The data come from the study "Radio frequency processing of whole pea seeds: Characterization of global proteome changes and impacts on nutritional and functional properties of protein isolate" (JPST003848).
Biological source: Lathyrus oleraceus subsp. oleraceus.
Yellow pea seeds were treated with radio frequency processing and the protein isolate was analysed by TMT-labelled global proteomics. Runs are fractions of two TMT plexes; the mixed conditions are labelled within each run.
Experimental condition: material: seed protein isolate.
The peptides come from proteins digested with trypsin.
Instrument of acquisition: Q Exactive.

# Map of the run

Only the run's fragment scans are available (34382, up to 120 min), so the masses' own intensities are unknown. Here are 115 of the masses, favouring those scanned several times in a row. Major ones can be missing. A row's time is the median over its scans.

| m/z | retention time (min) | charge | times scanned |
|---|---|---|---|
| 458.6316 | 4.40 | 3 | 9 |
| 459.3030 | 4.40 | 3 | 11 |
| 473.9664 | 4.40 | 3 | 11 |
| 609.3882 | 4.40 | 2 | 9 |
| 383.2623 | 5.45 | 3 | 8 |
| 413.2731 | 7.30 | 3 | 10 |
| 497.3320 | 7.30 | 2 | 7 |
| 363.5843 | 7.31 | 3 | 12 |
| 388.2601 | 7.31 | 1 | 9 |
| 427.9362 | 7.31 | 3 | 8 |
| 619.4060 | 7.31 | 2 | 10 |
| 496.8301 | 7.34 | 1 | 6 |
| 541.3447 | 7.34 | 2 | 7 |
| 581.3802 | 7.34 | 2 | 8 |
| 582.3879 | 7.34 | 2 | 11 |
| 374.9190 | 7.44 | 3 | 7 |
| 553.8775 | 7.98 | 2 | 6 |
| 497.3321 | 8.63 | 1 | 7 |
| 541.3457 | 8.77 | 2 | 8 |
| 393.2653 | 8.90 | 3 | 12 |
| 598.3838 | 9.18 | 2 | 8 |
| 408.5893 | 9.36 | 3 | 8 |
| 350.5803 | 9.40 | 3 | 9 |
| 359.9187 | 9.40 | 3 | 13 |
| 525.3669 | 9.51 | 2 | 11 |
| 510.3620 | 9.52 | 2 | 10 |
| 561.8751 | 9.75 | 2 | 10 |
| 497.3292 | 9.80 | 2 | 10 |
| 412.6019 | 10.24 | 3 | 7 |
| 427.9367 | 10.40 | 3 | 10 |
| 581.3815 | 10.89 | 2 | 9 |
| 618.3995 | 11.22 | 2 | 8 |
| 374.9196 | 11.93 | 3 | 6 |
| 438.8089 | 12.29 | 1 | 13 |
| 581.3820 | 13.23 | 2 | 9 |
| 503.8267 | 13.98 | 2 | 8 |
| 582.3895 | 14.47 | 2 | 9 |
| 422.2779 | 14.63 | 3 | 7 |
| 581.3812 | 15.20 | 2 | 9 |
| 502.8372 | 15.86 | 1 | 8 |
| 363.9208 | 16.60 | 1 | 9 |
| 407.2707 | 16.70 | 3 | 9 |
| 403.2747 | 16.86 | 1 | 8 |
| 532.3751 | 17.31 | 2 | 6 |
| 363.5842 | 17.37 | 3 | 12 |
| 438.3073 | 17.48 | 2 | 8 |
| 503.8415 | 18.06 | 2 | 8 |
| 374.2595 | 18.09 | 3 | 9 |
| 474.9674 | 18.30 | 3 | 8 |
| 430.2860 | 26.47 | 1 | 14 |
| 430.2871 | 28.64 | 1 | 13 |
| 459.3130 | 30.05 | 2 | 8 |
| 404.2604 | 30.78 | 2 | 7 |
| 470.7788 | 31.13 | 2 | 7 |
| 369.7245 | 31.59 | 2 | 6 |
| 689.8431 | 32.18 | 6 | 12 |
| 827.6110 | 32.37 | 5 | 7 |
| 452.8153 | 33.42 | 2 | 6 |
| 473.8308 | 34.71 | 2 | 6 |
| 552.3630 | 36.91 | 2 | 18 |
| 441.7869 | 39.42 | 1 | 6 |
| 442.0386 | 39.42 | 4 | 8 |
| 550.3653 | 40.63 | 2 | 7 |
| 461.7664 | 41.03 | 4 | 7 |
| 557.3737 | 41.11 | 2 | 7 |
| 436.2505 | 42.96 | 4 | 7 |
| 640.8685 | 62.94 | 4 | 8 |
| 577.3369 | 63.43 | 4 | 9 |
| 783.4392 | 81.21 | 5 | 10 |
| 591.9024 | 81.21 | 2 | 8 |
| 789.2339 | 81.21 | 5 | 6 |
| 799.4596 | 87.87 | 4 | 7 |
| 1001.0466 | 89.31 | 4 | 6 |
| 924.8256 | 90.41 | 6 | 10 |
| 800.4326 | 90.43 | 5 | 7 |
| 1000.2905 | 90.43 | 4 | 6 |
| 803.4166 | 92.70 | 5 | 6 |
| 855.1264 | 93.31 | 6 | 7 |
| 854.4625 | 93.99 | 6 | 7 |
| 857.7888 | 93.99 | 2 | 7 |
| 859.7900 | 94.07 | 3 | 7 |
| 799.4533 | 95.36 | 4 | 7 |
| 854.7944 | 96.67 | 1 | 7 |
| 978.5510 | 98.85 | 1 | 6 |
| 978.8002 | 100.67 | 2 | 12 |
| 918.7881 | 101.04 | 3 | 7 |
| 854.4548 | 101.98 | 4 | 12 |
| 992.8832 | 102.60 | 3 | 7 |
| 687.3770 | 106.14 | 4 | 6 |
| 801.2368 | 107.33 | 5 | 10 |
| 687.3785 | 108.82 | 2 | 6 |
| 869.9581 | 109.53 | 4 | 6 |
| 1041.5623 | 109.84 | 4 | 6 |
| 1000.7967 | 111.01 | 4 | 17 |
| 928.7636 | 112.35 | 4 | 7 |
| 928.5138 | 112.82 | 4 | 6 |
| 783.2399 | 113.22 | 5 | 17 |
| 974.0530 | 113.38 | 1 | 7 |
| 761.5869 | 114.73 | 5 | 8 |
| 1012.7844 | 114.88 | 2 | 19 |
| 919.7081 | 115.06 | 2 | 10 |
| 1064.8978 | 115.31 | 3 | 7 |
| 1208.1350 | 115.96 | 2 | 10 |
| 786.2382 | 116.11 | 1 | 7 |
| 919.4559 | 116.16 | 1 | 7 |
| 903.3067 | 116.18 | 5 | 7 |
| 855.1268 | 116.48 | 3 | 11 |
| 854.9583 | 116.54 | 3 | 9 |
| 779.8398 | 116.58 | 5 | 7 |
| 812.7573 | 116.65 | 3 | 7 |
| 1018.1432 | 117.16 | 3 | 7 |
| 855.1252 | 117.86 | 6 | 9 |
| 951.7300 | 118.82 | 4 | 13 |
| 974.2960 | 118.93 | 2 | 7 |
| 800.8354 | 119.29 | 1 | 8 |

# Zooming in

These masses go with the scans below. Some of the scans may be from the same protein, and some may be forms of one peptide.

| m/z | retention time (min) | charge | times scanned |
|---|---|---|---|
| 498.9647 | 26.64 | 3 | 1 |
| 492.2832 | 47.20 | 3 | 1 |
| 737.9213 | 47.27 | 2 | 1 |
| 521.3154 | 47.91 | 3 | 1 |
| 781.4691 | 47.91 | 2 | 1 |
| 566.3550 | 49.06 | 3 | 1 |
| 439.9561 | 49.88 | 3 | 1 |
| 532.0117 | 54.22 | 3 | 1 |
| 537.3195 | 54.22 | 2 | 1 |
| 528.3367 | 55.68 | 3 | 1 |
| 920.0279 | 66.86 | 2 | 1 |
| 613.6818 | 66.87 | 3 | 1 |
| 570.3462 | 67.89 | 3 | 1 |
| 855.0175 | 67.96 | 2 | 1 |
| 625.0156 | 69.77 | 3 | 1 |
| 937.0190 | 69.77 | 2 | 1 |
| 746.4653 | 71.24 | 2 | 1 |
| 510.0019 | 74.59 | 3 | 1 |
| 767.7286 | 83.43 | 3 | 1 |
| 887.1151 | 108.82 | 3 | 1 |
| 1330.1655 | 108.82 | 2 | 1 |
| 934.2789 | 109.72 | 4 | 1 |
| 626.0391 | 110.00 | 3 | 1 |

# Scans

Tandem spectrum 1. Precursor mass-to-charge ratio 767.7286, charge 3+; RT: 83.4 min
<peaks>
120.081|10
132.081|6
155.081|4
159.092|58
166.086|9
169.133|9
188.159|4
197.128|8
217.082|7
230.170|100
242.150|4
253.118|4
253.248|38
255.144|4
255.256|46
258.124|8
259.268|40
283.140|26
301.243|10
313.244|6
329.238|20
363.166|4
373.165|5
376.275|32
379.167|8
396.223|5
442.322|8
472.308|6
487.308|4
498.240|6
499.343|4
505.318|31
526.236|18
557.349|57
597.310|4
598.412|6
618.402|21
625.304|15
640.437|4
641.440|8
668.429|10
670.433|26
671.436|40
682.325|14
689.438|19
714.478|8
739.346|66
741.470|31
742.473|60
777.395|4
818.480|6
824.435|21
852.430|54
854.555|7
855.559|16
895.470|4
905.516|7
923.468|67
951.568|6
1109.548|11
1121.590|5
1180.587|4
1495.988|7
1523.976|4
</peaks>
Best hit: [+229.1629]-C[+45.9877]FVGGLAWATDSEALEK[+229.1629] (0.90)
Annotated peaks: 230.170 is intact tag | 923.468 is b7 | 739.346 is b5 | 159.092 is W immonium | 852.430 is b6 | 376.275 is y1 | 505.318 is y2 | 618.402 is y3 | 824.435 is a6 | 689.438 is y4 | 526.236 is b2 | 625.304 is b3 | 682.325 is b4 | 1109.548 is b8 | 120.081 is F immonium | 258.124 is internal AW | 379.167 is b1 | 905.516 is y6 | 217.082 is internal TD | 498.240 is a2 | 818.480 is y5 | 1121.590 is y8 | 242.150 is internal GLA | 895.470 is a7 | 597.310 is a3 | 1180.587 is b9 | 487.308 is y2-H2O

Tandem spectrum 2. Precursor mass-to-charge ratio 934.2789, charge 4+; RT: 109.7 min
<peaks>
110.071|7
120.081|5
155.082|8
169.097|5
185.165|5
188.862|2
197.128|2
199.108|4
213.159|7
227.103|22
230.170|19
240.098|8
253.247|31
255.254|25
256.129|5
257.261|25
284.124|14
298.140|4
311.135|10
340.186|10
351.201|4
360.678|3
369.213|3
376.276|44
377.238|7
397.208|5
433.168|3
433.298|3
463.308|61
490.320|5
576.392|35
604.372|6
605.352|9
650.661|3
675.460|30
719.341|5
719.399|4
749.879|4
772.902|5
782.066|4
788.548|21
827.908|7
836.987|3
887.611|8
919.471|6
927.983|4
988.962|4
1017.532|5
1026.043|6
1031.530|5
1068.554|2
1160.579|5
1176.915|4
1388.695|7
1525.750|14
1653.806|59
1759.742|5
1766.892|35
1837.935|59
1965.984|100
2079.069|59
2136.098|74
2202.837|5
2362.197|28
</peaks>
Best hit: (+229.16)-FIDNTDPAGIDHQIAQLGPELASTLVIVISK(+229.16) (0.99)
Annotated peaks: 1965.984 is b16 | 2136.098 is b18 | 463.308 is y2 | 1653.806 is b13 | 2079.069 is b17 | 1837.935 is b15 | 376.276 is y1 | 576.392 is y3 | 1766.892 is b14 | 675.460 is y4 | 2362.197 is b20 | 227.103 is internal PE | 788.548 is y5 | 230.170 is intact tag | 1525.750 is b12 | 284.124 is internal DPA | 340.186 is internal PEL | 605.352 is b3 | 887.611 is y6 | 155.082 is internal GP | 213.159 is internal LV | 1388.695 is b11 | 377.238 is b1 | 110.071 is H immonium | 919.471 is b15^2 | 1160.579 is b9 | 169.097 is internal PA | 1031.530 is b17-NH3^2 | 185.165 is internal LV-CO | 490.320 is b2 | 397.208 is internal LGPE | 120.081 is F immonium | 719.399 is b4 | 199.108 is internal PE-CO | 1068.554 is b18^2

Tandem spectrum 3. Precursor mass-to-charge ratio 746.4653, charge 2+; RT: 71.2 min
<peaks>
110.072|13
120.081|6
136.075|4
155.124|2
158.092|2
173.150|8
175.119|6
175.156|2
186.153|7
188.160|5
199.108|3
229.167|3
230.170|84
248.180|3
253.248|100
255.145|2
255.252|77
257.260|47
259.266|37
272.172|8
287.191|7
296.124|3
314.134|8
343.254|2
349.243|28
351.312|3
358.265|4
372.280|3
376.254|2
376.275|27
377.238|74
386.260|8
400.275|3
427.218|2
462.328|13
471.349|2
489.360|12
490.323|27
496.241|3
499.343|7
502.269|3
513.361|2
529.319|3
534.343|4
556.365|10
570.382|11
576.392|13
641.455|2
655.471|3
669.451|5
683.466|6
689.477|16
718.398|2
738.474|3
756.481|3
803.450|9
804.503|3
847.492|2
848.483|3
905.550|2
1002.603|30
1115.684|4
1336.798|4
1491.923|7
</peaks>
Best hit: (+229.16)-FIPTDLSLK(+229.16) (0.99)
Annotated peaks: 230.170 is intact tag | 377.238 is b1 | 1002.603 is y7 | 349.243 is a1 | 490.323 is b2 | 376.275 is y1 | 689.477 is y4 | 462.328 is a2 | 576.392 is y3 | 489.360 is y2 | 803.450 is b5 | 314.134 is internal PTD | 1491.923 is precursor | 120.081 is F immonium | 1115.684 is y8 | 358.265 is y1-H2O | 804.503 is y5 | 296.124 is internal PTD-H2O | 427.218 is internal IPTD | 905.550 is y6 | 471.349 is y2-H2O

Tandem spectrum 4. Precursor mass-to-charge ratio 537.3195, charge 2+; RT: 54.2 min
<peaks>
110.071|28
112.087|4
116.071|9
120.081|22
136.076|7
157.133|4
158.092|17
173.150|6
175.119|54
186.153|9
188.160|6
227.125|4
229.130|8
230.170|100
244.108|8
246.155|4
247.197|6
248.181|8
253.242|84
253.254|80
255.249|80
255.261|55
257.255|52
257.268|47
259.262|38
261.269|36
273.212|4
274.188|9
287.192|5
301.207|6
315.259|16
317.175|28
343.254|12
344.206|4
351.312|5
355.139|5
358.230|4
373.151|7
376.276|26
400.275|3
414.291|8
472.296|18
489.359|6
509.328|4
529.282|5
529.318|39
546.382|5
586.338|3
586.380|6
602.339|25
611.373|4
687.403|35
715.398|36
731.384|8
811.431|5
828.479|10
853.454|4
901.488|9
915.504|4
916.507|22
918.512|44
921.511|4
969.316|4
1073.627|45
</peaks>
Best hit: (+229.16)-IEGWLAR (0.99)
Annotated peaks: 230.170 is intact tag | 175.119 is y1 | 1073.627 is precursor | 529.318 is b3 | 715.398 is b4 | 687.403 is a4 | 602.339 is y5 | 472.296 is b2 | 158.092 is y1-NH3 | 315.259 is a1 | 343.254 is b1 | 828.479 is b5 | 229.130 is y2-NH3 | 731.384 is y6 | 112.087 is R-NH3 immonium | 246.155 is y2

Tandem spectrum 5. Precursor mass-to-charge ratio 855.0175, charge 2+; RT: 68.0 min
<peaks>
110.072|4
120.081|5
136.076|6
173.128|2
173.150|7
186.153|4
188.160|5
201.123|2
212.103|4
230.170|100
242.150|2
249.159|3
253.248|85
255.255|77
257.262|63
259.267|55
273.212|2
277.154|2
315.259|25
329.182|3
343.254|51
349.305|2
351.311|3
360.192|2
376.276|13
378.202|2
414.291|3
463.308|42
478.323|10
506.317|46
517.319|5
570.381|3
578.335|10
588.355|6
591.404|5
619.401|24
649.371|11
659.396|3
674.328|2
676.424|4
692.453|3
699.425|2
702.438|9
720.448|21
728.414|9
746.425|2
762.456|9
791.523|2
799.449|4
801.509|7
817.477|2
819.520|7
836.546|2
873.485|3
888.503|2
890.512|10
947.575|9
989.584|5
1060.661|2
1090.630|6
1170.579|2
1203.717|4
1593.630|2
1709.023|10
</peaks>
Best hit: (+229.16)-LYITVQLADSK(+229.16) (0.99)
Annotated peaks: 230.170 is intact tag | 343.254 is b1 | 506.317 is b2 | 463.308 is y2 | 315.259 is a1 | 619.401 is b3 | 720.448 is b4 | 376.276 is y1 | 649.371 is y4 | 890.512 is y6 | 478.323 is a2 | 1709.023 is precursor | 578.335 is y3 | 947.575 is b6 | 702.438 is b4-H2O | 762.456 is y5 | 819.520 is b5 | 801.509 is b5-H2O | 136.076 is Y immonium | 1090.630 is y8 | 989.584 is y7 | 591.404 is a3 | 1203.717 is y9 | 873.485 is y6-NH3 | 329.182 is internal TVQ | 692.453 is a4 | 249.159 is internal YI-CO | 277.154 is internal YI | 1060.661 is b7 | 173.128 is internal TV-CO | 201.123 is internal TV | 360.192 is internal YIT-H2O | 791.523 is a5 | 378.202 is internal YIT | 242.150 is internal QL

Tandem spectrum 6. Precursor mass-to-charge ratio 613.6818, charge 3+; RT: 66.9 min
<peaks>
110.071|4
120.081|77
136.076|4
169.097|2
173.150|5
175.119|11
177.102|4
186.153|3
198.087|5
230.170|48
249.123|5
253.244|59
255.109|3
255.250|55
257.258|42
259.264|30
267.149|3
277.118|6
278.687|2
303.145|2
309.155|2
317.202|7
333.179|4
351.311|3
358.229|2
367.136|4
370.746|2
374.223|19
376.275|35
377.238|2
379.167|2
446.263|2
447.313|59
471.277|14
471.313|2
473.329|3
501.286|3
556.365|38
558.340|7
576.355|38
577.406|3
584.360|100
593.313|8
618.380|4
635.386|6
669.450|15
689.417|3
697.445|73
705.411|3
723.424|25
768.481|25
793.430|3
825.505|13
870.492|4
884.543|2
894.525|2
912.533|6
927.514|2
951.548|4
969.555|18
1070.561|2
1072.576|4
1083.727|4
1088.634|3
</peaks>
Best hit: (+229.16)-SGPILAGSGFFEAK(+229.16) (0.90)
Annotated peaks: 584.360 is b4 | 120.081 is F immonium | 697.445 is b5 | 447.313 is y2 | 230.170 is intact tag | 576.355 is y3 | 556.365 is a4 | 376.275 is y1 | 768.481 is b6 | 723.424 is y4 | 374.223 is b2 | 969.555 is b9 | 669.450 is a5 | 471.277 is b3 | 825.505 is b7 | 317.202 is b1 | 558.340 is y3-H2O | 912.533 is b8 | 277.118 is internal FE | 249.123 is internal FE-CO | 951.548 is b9-H2O | 870.492 is y5 | 705.411 is y4-H2O | 927.514 is y6 | 894.525 is b8-H2O | 884.543 is a8

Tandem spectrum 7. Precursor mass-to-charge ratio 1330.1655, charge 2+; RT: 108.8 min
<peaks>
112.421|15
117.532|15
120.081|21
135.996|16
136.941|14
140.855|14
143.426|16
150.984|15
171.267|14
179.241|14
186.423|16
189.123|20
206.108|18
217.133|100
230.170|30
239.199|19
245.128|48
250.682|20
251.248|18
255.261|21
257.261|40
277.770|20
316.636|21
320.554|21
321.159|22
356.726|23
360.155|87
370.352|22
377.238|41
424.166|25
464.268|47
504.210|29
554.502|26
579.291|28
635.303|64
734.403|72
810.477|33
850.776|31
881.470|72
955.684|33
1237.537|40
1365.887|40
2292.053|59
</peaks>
Best hit: (+229.16)-FSVGNFLAGESWISGSGVPFDSGL (0.90)
Annotated peaks: 360.155 is internal PFD | 734.403 is b5 | 881.470 is b6 | 635.303 is y6 | 464.268 is b2 | 377.238 is b1 | 230.170 is intact tag | 504.210 is internal PFDSG | 120.081 is F immonium | 189.123 is y2

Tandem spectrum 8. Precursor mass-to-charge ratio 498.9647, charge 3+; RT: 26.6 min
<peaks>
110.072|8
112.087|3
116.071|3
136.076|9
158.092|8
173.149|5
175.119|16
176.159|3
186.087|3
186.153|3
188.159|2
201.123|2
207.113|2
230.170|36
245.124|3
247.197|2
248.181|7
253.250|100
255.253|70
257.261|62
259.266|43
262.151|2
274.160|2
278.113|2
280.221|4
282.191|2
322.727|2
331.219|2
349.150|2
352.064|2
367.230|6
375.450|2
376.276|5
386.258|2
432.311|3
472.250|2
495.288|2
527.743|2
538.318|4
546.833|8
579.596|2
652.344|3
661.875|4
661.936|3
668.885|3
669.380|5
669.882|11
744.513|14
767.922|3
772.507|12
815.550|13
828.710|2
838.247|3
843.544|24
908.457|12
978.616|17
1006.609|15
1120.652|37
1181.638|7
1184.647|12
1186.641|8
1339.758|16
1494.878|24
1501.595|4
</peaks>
Best hit: (+229.16)-K(+229.16)GQAYNLSR (0.99)
Annotated peaks: 1120.652 is b6 | 230.170 is intact tag | 843.544 is b4 | 1494.878 is precursor | 978.616 is a5 | 175.119 is y1 | 1006.609 is b5 | 744.513 is a3 | 815.550 is a4 | 908.457 is y8 | 772.507 is b3 | 136.076 is Y immonium | 158.092 is y1-NH3 | 652.344 is y5 | 112.087 is R-NH3 immonium | 245.124 is y2-NH3 | 262.151 is y2 | 349.150 is internal AYN | 472.250 is y4-NH3 | 322.727 is b2^2

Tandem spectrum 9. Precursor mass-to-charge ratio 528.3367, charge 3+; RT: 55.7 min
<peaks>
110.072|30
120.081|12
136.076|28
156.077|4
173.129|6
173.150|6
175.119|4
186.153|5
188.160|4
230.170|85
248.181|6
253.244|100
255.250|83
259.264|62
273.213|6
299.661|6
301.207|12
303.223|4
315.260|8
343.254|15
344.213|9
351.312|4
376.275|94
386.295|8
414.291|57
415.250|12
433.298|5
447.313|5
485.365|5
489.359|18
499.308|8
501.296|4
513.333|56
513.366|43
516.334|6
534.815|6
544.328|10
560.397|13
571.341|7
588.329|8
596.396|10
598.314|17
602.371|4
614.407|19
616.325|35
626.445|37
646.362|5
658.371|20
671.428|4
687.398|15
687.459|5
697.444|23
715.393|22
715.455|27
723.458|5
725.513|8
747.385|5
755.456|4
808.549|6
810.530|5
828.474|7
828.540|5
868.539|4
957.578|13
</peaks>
Best hit: (+229.16)-IAISTLEIHK(+229.16) (0.99)
Annotated peaks: 376.275 is y1 | 230.170 is intact tag | 414.291 is b2 | 513.333 is y2 | 110.072 is H immonium | 715.455 is b5 | 697.444 is b5-H2O | 614.407 is b4 | 343.254 is b1 | 957.578 is b7 | 596.396 is b4-H2O | 315.260 is a1 | 386.295 is a2 | 810.530 is b6-H2O | 828.540 is b6 | 687.459 is a5 | 755.456 is y4 | 868.539 is y5

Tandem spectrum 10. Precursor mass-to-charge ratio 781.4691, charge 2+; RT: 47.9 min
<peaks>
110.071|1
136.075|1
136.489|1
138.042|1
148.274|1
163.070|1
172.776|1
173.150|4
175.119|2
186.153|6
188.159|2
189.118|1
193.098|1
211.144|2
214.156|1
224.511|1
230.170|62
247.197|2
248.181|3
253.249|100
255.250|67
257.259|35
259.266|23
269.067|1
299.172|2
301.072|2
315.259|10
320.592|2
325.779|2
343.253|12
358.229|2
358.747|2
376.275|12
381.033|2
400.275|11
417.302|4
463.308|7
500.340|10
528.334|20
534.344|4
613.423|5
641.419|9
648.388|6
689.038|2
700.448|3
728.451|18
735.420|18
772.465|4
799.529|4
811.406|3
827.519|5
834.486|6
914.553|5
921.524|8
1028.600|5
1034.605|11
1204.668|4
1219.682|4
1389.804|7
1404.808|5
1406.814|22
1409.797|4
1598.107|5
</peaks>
Best hit: (+229.16)-LGQLSVSNASK(+229.16) (0.99)
Annotated peaks: 230.170 is intact tag | 528.334 is b3 | 728.451 is b5 | 735.420 is y5 | 376.275 is y1 | 343.253 is b1 | 1034.605 is y8 | 400.275 is b2 | 315.259 is a1 | 500.340 is a3 | 641.419 is b4 | 921.524 is y7 | 463.308 is y2 | 648.388 is y4 | 834.486 is y6 | 827.519 is b6 | 914.553 is b7 | 1028.600 is b8 | 613.423 is a4 | 1219.682 is y10 | 772.465 is precursor-H2O^2 | 534.344 is y3 | 799.529 is a6 | 299.172 is internal GQL

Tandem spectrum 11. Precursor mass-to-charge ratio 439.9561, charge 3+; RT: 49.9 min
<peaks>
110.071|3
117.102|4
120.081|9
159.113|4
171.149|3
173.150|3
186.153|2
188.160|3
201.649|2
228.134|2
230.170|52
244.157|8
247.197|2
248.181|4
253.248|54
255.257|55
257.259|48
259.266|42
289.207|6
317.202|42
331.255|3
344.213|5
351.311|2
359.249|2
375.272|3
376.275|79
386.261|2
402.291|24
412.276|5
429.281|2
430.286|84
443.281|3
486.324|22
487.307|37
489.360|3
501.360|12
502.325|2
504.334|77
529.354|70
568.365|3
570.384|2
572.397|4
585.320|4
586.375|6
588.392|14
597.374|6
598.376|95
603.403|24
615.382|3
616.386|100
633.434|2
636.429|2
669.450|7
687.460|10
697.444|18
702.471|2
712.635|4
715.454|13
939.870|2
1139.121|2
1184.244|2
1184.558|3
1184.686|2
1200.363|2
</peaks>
Best hit: (+229.16)-SIVSVVQK(+229.16) (0.99)
Annotated peaks: 616.386 is b4 | 598.376 is b4-H2O | 430.286 is b2 | 376.275 is y1 | 504.334 is y2 | 529.354 is b3 | 230.170 is intact tag | 317.202 is b1 | 487.307 is y2-NH3 | 402.291 is a2 | 603.403 is y3 | 486.324 is y2-H2O | 697.444 is b5-H2O | 588.392 is a4 | 715.454 is b5 | 501.360 is a3 | 687.460 is a5 | 244.157 is y2-NH3^2 | 289.207 is a1 | 586.375 is y3-NH3 | 412.276 is b2-H2O | 228.134 is internal VQ | 359.249 is y1-NH3 | 702.471 is y4

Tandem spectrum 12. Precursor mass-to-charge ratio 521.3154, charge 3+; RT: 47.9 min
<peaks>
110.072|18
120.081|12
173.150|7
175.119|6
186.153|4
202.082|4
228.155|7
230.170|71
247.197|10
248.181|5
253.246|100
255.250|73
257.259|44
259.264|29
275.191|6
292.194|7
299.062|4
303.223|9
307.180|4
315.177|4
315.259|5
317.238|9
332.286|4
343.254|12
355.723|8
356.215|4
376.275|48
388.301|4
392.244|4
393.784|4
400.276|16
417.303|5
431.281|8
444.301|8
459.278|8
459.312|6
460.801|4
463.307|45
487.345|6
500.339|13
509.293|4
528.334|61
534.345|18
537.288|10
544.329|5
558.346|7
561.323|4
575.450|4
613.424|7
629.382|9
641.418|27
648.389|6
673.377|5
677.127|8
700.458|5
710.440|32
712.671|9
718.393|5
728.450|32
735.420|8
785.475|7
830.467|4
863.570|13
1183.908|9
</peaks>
The same neutral mass as scan 10, at another charge and at about the same time. Recurring here: scan 10's b3, b4, b5, y1, y2, y3, y4 and y5.
Best hit: (+229.16)-LGQLSVSNASK(+229.16) (0.99)
Annotated peaks: 230.170 is intact tag | 528.334 is b3 | 376.275 is y1 | 463.307 is y2 | 728.450 is b5 | 710.440 is b5-H2O | 641.418 is b4 | 534.345 is y3 | 400.276 is b2 | 500.339 is a3 | 343.254 is b1 | 735.420 is y5 | 613.424 is a4 | 648.389 is y4 | 718.393 is y5-NH3 | 700.458 is a5 | 315.259 is a1 | 509.293 is y8-NH3^2

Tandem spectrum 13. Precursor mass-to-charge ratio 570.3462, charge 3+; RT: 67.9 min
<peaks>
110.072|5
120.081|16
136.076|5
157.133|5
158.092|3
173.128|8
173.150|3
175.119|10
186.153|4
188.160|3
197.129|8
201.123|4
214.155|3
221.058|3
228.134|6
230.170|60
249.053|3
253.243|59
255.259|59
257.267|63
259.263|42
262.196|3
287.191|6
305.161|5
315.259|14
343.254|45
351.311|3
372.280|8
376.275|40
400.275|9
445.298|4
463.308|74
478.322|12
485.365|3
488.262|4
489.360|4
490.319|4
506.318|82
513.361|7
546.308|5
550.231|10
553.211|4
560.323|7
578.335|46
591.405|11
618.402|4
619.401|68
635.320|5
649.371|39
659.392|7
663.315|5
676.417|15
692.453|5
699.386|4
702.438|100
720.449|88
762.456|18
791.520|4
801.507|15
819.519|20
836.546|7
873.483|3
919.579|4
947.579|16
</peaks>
Same neutral mass as scan 5, at another charge and at about the same time. Shared peaks include scan 5's b4, b5, b6, y1, y2, y3, y4 and y5.
Best hit: (+229.16)-LYITVQLADSK(+229.16) (0.99)
Annotated peaks: 702.438 is b4-H2O | 720.449 is b4 | 506.318 is b2 | 463.308 is y2 | 619.401 is b3 | 230.170 is intact tag | 578.335 is y3 | 343.254 is b1 | 376.275 is y1 | 649.371 is y4 | 819.519 is b5 | 762.456 is y5 | 947.579 is b6 | 801.507 is b5-H2O | 315.259 is a1 | 478.322 is a2 | 591.405 is a3 | 173.128 is internal TV-CO | 560.323 is y3-H2O | 228.134 is internal VQ | 136.076 is Y immonium | 692.453 is a4 | 201.123 is internal TV | 791.520 is a5 | 445.298 is y2-H2O | 919.579 is a6 | 873.483 is y6-NH3

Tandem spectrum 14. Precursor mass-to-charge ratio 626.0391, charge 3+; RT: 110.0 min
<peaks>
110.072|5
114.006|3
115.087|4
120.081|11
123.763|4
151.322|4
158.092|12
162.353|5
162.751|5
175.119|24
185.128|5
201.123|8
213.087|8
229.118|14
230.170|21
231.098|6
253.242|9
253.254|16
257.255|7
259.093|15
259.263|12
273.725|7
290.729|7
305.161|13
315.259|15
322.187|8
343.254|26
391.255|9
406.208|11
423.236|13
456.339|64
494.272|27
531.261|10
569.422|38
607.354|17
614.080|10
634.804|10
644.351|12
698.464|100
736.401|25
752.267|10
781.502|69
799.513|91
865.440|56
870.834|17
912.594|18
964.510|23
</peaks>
Best hit: (+229.16)-ILLETIVEEIATFR (0.99)
Annotated peaks: 698.464 is b4 | 799.513 is b5 | 781.502 is b5-H2O | 456.339 is b2 | 865.440 is y7 | 569.422 is b3 | 494.272 is y4 | 343.254 is b1 | 736.401 is y6 | 175.119 is y1 | 964.510 is y8 | 230.170 is intact tag | 912.594 is b6 | 607.354 is y5 | 259.093 is internal EE | 315.259 is a1 | 229.118 is internal VE | 305.161 is y2-NH3 | 423.236 is y3 | 158.092 is y1-NH3 | 120.081 is F immonium | 406.208 is y3-NH3 | 213.087 is internal ET-H2O | 322.187 is y2 | 201.123 is internal VE-CO | 231.098 is internal ET | 185.128 is internal IA

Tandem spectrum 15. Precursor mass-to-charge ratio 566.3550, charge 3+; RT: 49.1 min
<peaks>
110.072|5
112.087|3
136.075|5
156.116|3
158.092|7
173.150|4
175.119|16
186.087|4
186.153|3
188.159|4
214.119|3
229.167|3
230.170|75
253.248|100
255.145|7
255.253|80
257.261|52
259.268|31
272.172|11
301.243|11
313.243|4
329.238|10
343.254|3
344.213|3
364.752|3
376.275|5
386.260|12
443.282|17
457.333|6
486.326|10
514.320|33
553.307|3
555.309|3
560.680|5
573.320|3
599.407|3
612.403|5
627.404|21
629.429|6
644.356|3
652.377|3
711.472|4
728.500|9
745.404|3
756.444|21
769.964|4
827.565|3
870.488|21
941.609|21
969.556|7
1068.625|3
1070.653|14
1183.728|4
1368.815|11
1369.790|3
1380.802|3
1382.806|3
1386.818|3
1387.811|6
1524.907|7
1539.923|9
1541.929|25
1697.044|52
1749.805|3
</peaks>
Best hit: (+229.16)-VNALENVVK(+229.16)PR (0.99)
Annotated peaks: 230.170 is intact tag | 1697.044 is precursor | 514.320 is b3 | 870.488 is b6 | 627.404 is b4 | 756.444 is b5 | 941.609 is y6 | 443.282 is b2 | 175.119 is y1 | 1070.653 is y7 | 1368.815 is y10 | 272.172 is y2 | 301.243 is a1 | 329.238 is b1 | 486.326 is a3 | 728.500 is y4 | 158.092 is y1-NH3 | 255.145 is y2-NH3 | 969.556 is b7 | 629.429 is y3 | 612.403 is y3-NH3 | 560.680 is precursor-NH3^3 | 1183.728 is y8 | 711.472 is y4-NH3 | 1068.625 is b8 | 827.565 is y5 | 599.407 is a4 | 364.752 is y4^2 | 112.087 is R-NH3 immonium

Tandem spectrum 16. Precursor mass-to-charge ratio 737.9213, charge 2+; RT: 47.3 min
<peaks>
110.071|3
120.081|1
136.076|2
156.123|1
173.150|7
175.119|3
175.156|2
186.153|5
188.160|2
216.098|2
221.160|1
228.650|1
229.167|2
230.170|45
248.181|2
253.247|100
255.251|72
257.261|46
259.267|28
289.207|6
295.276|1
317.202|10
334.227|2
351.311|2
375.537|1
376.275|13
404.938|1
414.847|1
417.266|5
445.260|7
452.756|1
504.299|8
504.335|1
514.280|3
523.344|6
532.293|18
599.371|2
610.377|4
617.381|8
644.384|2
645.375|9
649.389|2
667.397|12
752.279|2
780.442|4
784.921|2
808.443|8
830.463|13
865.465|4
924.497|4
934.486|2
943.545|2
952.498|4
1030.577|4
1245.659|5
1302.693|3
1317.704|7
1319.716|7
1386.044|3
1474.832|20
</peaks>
Best hit: (+229.16)-SQSLYGSFK(+229.16) (0.99)
Annotated peaks: 230.170 is intact tag | 1474.832 is precursor | 532.293 is b3 | 376.275 is y1 | 830.463 is y5 | 667.397 is y4 | 317.202 is b1 | 645.375 is b4 | 617.381 is a4 | 808.443 is b5 | 504.299 is a3 | 445.260 is b2 | 523.344 is y2 | 289.207 is a1 | 417.266 is a2 | 610.377 is y3 | 865.465 is b6 | 780.442 is a5 | 1030.577 is y7 | 952.498 is b7 | 924.497 is a7 | 514.280 is b3-H2O | 943.545 is y6 | 136.076 is Y immonium | 649.389 is y4-H2O | 934.486 is b7-H2O | 120.081 is F immonium

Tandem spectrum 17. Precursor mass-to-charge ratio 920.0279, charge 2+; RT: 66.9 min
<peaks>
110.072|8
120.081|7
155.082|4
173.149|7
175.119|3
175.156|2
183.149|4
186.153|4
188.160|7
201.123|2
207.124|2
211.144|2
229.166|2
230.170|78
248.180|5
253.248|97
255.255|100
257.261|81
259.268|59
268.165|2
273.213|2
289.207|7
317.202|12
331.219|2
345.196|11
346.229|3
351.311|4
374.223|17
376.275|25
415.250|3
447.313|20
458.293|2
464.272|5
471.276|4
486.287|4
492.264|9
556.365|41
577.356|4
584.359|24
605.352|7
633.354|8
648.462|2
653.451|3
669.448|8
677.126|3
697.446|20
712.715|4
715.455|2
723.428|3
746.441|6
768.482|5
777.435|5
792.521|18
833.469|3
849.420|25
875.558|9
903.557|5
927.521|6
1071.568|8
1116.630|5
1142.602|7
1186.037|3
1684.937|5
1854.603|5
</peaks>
The same neutral mass as scan 6, at another charge and at about the same time. Shared peaks include that scan's b3, b4, b5, b6, y1, y2, y4 and y6.
Best hit: (+229.16)-SGPILAGSGFFEAK(+229.16) (0.99)
Annotated peaks: 230.170 is intact tag | 556.365 is a4 | 376.275 is y1 | 584.359 is b4 | 697.446 is b5 | 447.313 is y2 | 374.223 is b2 | 317.202 is b1 | 669.448 is a5 | 1071.568 is y8 | 120.081 is F immonium | 1142.602 is y9 | 289.207 is a1 | 927.521 is y6 | 1116.630 is b10 | 768.482 is b6 | 471.276 is b3 | 346.229 is a2 | 723.428 is y4 | 268.165 is internal GPI

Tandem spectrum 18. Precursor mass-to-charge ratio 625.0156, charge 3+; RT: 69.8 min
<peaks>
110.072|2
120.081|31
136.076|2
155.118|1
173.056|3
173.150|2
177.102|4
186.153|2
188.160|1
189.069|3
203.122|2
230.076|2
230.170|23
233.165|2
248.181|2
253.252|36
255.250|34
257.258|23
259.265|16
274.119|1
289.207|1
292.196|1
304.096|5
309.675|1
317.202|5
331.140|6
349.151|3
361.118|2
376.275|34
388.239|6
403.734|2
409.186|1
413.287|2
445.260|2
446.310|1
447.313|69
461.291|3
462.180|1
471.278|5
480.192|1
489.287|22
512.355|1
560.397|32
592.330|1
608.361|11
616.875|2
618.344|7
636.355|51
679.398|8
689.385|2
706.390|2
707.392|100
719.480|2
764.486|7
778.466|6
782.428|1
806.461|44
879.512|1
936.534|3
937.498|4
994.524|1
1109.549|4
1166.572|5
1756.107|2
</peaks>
Best hit: (+229.16)-SATFAVMGDGFIAK(+229.16) (0.99)
Annotated peaks: 707.392 is b5 | 447.313 is y2 | 636.355 is b4 | 806.461 is b6 | 376.275 is y1 | 560.397 is y3 | 120.081 is F immonium | 230.170 is intact tag | 489.287 is b3 | 608.361 is a4 | 679.398 is a5 | 618.344 is b4-H2O | 764.486 is y5 | 778.466 is a6 | 388.239 is b2 | 304.096 is internal MGD | 1166.572 is b10 | 317.202 is b1 | 471.278 is b3-H2O | 937.498 is b7 | 1109.549 is b9 | 173.056 is internal GD | 936.534 is y7 | 461.291 is a3 | 189.069 is internal MG | 230.076 is internal GDG | 361.118 is internal MGDG | 689.385 is b5-H2O | 994.524 is b8 | 879.512 is y6 | 289.207 is a1

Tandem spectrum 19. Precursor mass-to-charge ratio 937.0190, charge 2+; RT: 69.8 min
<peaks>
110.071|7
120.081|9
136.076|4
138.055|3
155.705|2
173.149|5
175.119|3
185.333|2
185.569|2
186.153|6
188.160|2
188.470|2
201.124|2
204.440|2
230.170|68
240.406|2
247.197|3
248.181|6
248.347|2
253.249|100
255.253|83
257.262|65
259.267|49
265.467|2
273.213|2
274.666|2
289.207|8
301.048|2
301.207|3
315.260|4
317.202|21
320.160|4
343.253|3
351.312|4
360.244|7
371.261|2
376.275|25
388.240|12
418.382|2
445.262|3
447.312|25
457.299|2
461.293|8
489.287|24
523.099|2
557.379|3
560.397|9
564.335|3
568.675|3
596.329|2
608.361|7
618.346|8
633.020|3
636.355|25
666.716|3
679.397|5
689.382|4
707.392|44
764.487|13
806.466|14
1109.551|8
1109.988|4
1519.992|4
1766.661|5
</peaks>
Same neutral mass as scan 18, in a different charge state and at about the same time. Shared peaks include that scan's b4, b5, b6, b9, y1, y2, y3 and y5.
Best hit: (+229.16)-SATFAVMGDGFIAK(+229.16) (0.99)
Annotated peaks: 230.170 is intact tag | 707.392 is b5 | 376.275 is y1 | 636.355 is b4 | 447.312 is y2 | 489.287 is b3 | 317.202 is b1 | 806.466 is b6 | 764.487 is y5 | 388.240 is b2 | 120.081 is F immonium | 560.397 is y3 | 289.207 is a1 | 618.346 is b4-H2O | 1109.551 is b9 | 461.293 is a3 | 608.361 is a4 | 360.244 is a2 | 679.397 is a5 | 320.160 is internal ATF | 689.382 is b5-H2O

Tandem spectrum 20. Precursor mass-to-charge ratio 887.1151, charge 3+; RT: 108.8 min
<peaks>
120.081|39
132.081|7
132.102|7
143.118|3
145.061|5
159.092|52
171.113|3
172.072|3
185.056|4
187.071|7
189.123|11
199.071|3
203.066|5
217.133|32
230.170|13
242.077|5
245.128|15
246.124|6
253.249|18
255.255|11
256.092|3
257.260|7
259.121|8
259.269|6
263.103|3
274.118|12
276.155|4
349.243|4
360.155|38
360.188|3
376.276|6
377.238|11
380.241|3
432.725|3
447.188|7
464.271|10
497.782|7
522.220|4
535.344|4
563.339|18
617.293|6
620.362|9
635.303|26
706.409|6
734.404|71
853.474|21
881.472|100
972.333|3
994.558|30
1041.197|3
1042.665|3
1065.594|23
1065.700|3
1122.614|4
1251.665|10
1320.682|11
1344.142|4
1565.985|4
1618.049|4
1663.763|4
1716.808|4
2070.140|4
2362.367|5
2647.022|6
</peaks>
Same neutral mass as scan 7, in a different charge state and at about the same time. Recurring here: scan 7's b1, b2, b5, b6, y2 and y6.
Best hit: (+229.16)-FSVGNFLAGESWISGSGVPFDSGL (0.99)
Annotated peaks: 881.472 is b6 | 734.404 is b5 | 159.092 is W immonium | 120.081 is F immonium | 360.155 is internal PFD | 217.133 is internal PF-CO | 994.558 is b7 | 635.303 is y6 | 1065.594 is b8 | 853.474 is a6 | 563.339 is b3 | 245.128 is internal PF | 230.170 is intact tag | 274.118 is internal SW | 189.123 is y2 | 377.238 is b1 | 1320.682 is b11-H2O | 1251.665 is b10 | 464.271 is b2 | 620.362 is b4 | 132.102 is y1 | 447.188 is internal PFDS | 187.071 is internal GE | 706.409 is a5 | 617.293 is y6-H2O | 246.124 is internal SW-CO | 203.066 is internal DS | 145.061 is internal SG | 1122.614 is b9 | 349.243 is a1 | 535.344 is a3 | 276.155 is y3 | 185.056 is internal DS-H2O | 171.113 is y2-H2O | 263.103 is internal FD | 172.072 is internal GN

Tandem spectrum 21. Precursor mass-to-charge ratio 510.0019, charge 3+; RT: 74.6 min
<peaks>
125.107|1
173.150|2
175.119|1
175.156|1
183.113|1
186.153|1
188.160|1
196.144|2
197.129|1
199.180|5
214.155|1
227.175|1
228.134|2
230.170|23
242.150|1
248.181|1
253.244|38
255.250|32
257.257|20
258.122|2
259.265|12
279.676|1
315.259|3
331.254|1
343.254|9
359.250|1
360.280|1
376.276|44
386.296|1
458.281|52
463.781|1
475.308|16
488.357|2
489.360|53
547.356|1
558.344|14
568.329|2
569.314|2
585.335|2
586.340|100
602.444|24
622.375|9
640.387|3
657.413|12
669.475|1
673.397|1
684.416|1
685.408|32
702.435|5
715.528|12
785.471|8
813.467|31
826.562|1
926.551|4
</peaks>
Best hit: (+229.16)-LDQVQLLLK(+229.16) (0.99)
Annotated peaks: 586.340 is b3 | 489.360 is y2 | 458.281 is b2 | 376.276 is y1 | 685.408 is b4 | 813.467 is b5 | 602.444 is y3 | 230.170 is intact tag | 558.344 is a3 | 715.528 is y4 | 657.413 is a4 | 343.254 is b1 | 785.471 is a5 | 199.180 is internal LL-CO | 926.551 is b6 | 315.259 is a1 | 228.134 is internal QV | 568.329 is b3-H2O | 569.314 is b3-NH3 | 826.562 is y5-NH3 | 359.250 is y1-NH3 | 214.155 is internal QL-CO | 227.175 is internal LL | 242.150 is internal QL

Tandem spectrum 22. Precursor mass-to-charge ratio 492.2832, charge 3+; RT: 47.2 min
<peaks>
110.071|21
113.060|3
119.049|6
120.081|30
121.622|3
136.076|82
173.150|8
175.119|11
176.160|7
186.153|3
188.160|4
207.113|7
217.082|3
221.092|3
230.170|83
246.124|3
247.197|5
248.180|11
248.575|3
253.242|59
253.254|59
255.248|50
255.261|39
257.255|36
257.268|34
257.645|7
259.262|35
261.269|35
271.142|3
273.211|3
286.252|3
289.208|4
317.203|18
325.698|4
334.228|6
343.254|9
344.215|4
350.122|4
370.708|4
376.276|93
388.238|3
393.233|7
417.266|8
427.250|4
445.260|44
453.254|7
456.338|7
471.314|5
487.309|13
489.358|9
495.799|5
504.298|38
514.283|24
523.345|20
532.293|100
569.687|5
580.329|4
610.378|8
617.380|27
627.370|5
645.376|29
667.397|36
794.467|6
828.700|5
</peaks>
Same neutral mass as scan 16, in a different charge state and at about the same time. Recurring here: that scan's b1, b2, b3, b4, y1, y2, y3 and y4.
Best hit: (+229.16)-SQSLYGSFK(+229.16) (0.99)
Annotated peaks: 532.293 is b3 | 376.276 is y1 | 230.170 is intact tag | 136.076 is Y immonium | 445.260 is b2 | 504.298 is a3 | 667.397 is y4 | 120.081 is F immonium | 645.376 is b4 | 617.380 is a4 | 514.283 is b3-H2O | 523.345 is y2 | 317.203 is b1 | 610.378 is y3 | 417.266 is a2 | 627.370 is b4-H2O | 427.250 is b2-H2O | 289.208 is a1 | 221.092 is internal YG

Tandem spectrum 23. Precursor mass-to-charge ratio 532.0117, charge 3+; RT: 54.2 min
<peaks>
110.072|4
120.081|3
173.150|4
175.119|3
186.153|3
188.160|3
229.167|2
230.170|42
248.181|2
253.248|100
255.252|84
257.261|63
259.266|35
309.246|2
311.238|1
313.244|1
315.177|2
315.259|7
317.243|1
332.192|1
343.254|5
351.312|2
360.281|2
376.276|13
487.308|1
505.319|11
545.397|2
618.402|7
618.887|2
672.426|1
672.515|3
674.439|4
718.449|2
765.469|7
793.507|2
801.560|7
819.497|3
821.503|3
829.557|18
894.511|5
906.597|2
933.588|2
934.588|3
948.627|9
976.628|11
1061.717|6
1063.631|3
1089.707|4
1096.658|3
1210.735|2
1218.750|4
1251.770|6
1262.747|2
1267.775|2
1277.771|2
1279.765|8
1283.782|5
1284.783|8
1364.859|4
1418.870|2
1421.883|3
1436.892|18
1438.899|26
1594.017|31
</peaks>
Best hit: (+229.16)-LK(+229.16)EFIEK(+229.16) (0.98)
Annotated peaks: 230.170 is intact tag | 1594.017 is precursor | 829.557 is b3 | 376.276 is y1 | 976.628 is b4 | 505.319 is y2 | 948.627 is a4 | 315.259 is a1 | 765.469 is y4 | 801.560 is a3 | 618.402 is y3 | 1061.717 is a5 | 1251.770 is y6 | 894.511 is y5 | 343.254 is b1 | 1089.707 is b5 | 1218.750 is b6 | 672.515 is a2 | 120.081 is F immonium | 487.308 is y2-H2O

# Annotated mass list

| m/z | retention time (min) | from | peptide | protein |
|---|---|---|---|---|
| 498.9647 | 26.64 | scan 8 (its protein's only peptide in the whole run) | (+229.16)-K(+229.16)GQAYNLSR | protein-serine/threonine phosphatase (A0A9D4WNS0) (rests on one peptide) |
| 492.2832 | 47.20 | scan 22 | (+229.16)-SQSLYGSFK(+229.16) | Insulin-degrading enzyme-like 1 (A0A9D4XV03) |
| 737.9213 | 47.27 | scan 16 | (+229.16)-SQSLYGSFK(+229.16) | Insulin-degrading enzyme-like 1 (A0A9D4XV03) |
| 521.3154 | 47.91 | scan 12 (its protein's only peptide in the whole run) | (+229.16)-LGQLSVSNASK(+229.16) | Citrate synthase (A0A9D4WXP9) (rests on one peptide) |
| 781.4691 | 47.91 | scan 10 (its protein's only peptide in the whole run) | (+229.16)-LGQLSVSNASK(+229.16) | Citrate synthase (A0A9D4WXP9) (rests on one peptide) |
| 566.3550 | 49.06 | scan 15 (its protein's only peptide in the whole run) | (+229.16)-VNALENVVK(+229.16)PR | V-type proton ATPase subunit D (A0A9D4W156) (rests on one peptide) |
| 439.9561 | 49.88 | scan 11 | (+229.16)-SIVSVVQK(+229.16) | Co-chaperone protein p23 (A0A9D4XR91) |
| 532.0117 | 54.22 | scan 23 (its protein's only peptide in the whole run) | (+229.16)-LK(+229.16)EFIEK(+229.16) | SIR (rests on one peptide) |
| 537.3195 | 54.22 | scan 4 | (+229.16)-IEGWLAR | Glucose-6-phosphate isomerase (A0A9D5BAR9) |
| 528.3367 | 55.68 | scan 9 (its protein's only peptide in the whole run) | (+229.16)-IAISTLEIHK(+229.16) | 7,8-dihydroneopterin aldolase (A0A9D4WHR3) (rests on one peptide) |
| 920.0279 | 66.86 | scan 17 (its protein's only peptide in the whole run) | (+229.16)-SGPILAGSGFFEAK(+229.16) | IAA-amino acid hydrolase ILR1-like 1 (A0A9D5ASI2) (rests on one peptide) |
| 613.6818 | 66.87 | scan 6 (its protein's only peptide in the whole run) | (+229.16)-SGPILAGSGFFEAK(+229.16) | IAA-amino acid hydrolase ILR1-like 1 (A0A9D5ASI2) (rests on one peptide) |
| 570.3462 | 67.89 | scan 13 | (+229.16)-LYITVQLADSK(+229.16) | Co-chaperone protein p23 (A0A9D4XR91) |
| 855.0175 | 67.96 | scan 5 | (+229.16)-LYITVQLADSK(+229.16) | Co-chaperone protein p23 (A0A9D4XR91) |
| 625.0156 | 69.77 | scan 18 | (+229.16)-SATFAVMGDGFIAK(+229.16) | Pectinesterase (A0A9D4VGH9) |
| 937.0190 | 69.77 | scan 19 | (+229.16)-SATFAVMGDGFIAK(+229.16) | Pectinesterase (A0A9D4VGH9) |
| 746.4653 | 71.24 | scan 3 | (+229.16)-FIPTDLSLK(+229.16) | Insulin-degrading enzyme-like 1 (A0A9D4XV03) |
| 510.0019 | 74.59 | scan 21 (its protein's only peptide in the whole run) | (+229.16)-LDQVQLLLK(+229.16) | 2,3-bisphosphoglycerate-independent phosphoglycerate mutase (A0A9D5B3P8) (rests on one peptide) |
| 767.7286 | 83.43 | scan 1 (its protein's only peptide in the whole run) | [+229.1629]-C[+45.9877]FVGGLAWATDSEALEK[+229.1629] | RRM domain-containing protein (A0A9D4VRV7) (rests on one peptide) |
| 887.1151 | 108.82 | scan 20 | (+229.16)-FSVGNFLAGESWISGSGVPFDSGL | Pectinesterase (A0A9D4VGH9) |
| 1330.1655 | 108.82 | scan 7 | (+229.16)-FSVGNFLAGESWISGSGVPFDSGL | Pectinesterase (A0A9D4VGH9) |
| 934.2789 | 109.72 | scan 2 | (+229.16)-FIDNTDPAGIDHQIAQLGPELASTLVIVISK(+229.16) | Glucose-6-phosphate isomerase (A0A9D5BAR9) |
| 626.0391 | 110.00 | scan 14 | (+229.16)-ILLETIVEEIATFR | Insulin-degrading enzyme-like 1 (A0A9D4XV03) |

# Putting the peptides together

- Scans 2 and 4: 2 peptides of Glucose-6-phosphate isomerase (KIW84_022096, A0A9D5BAR9). These scans cover residues 220-250 and 295-301 of its 616 residues.
- Scans 3, 14, 16 and 22: 3 peptides of Insulin-degrading enzyme-like 1 (KIW84_032490, A0A9D4XV03). These scans cover residues 486-494, 595-608 and 948-956 of its 964 residues.
- Scans 5, 11 and 13: 2 peptides of Co-chaperone protein p23 (KIW84_030986, A0A9D4XR91). These scans cover residues 27-37 and 84-91 of its 252 residues.
- Scans 7, 18, 19 and 20: 2 peptides of Pectinesterase (KIW84_070320, A0A9D4VGH9). These scans cover residues 302-315 and 512-535 of its 535 residues.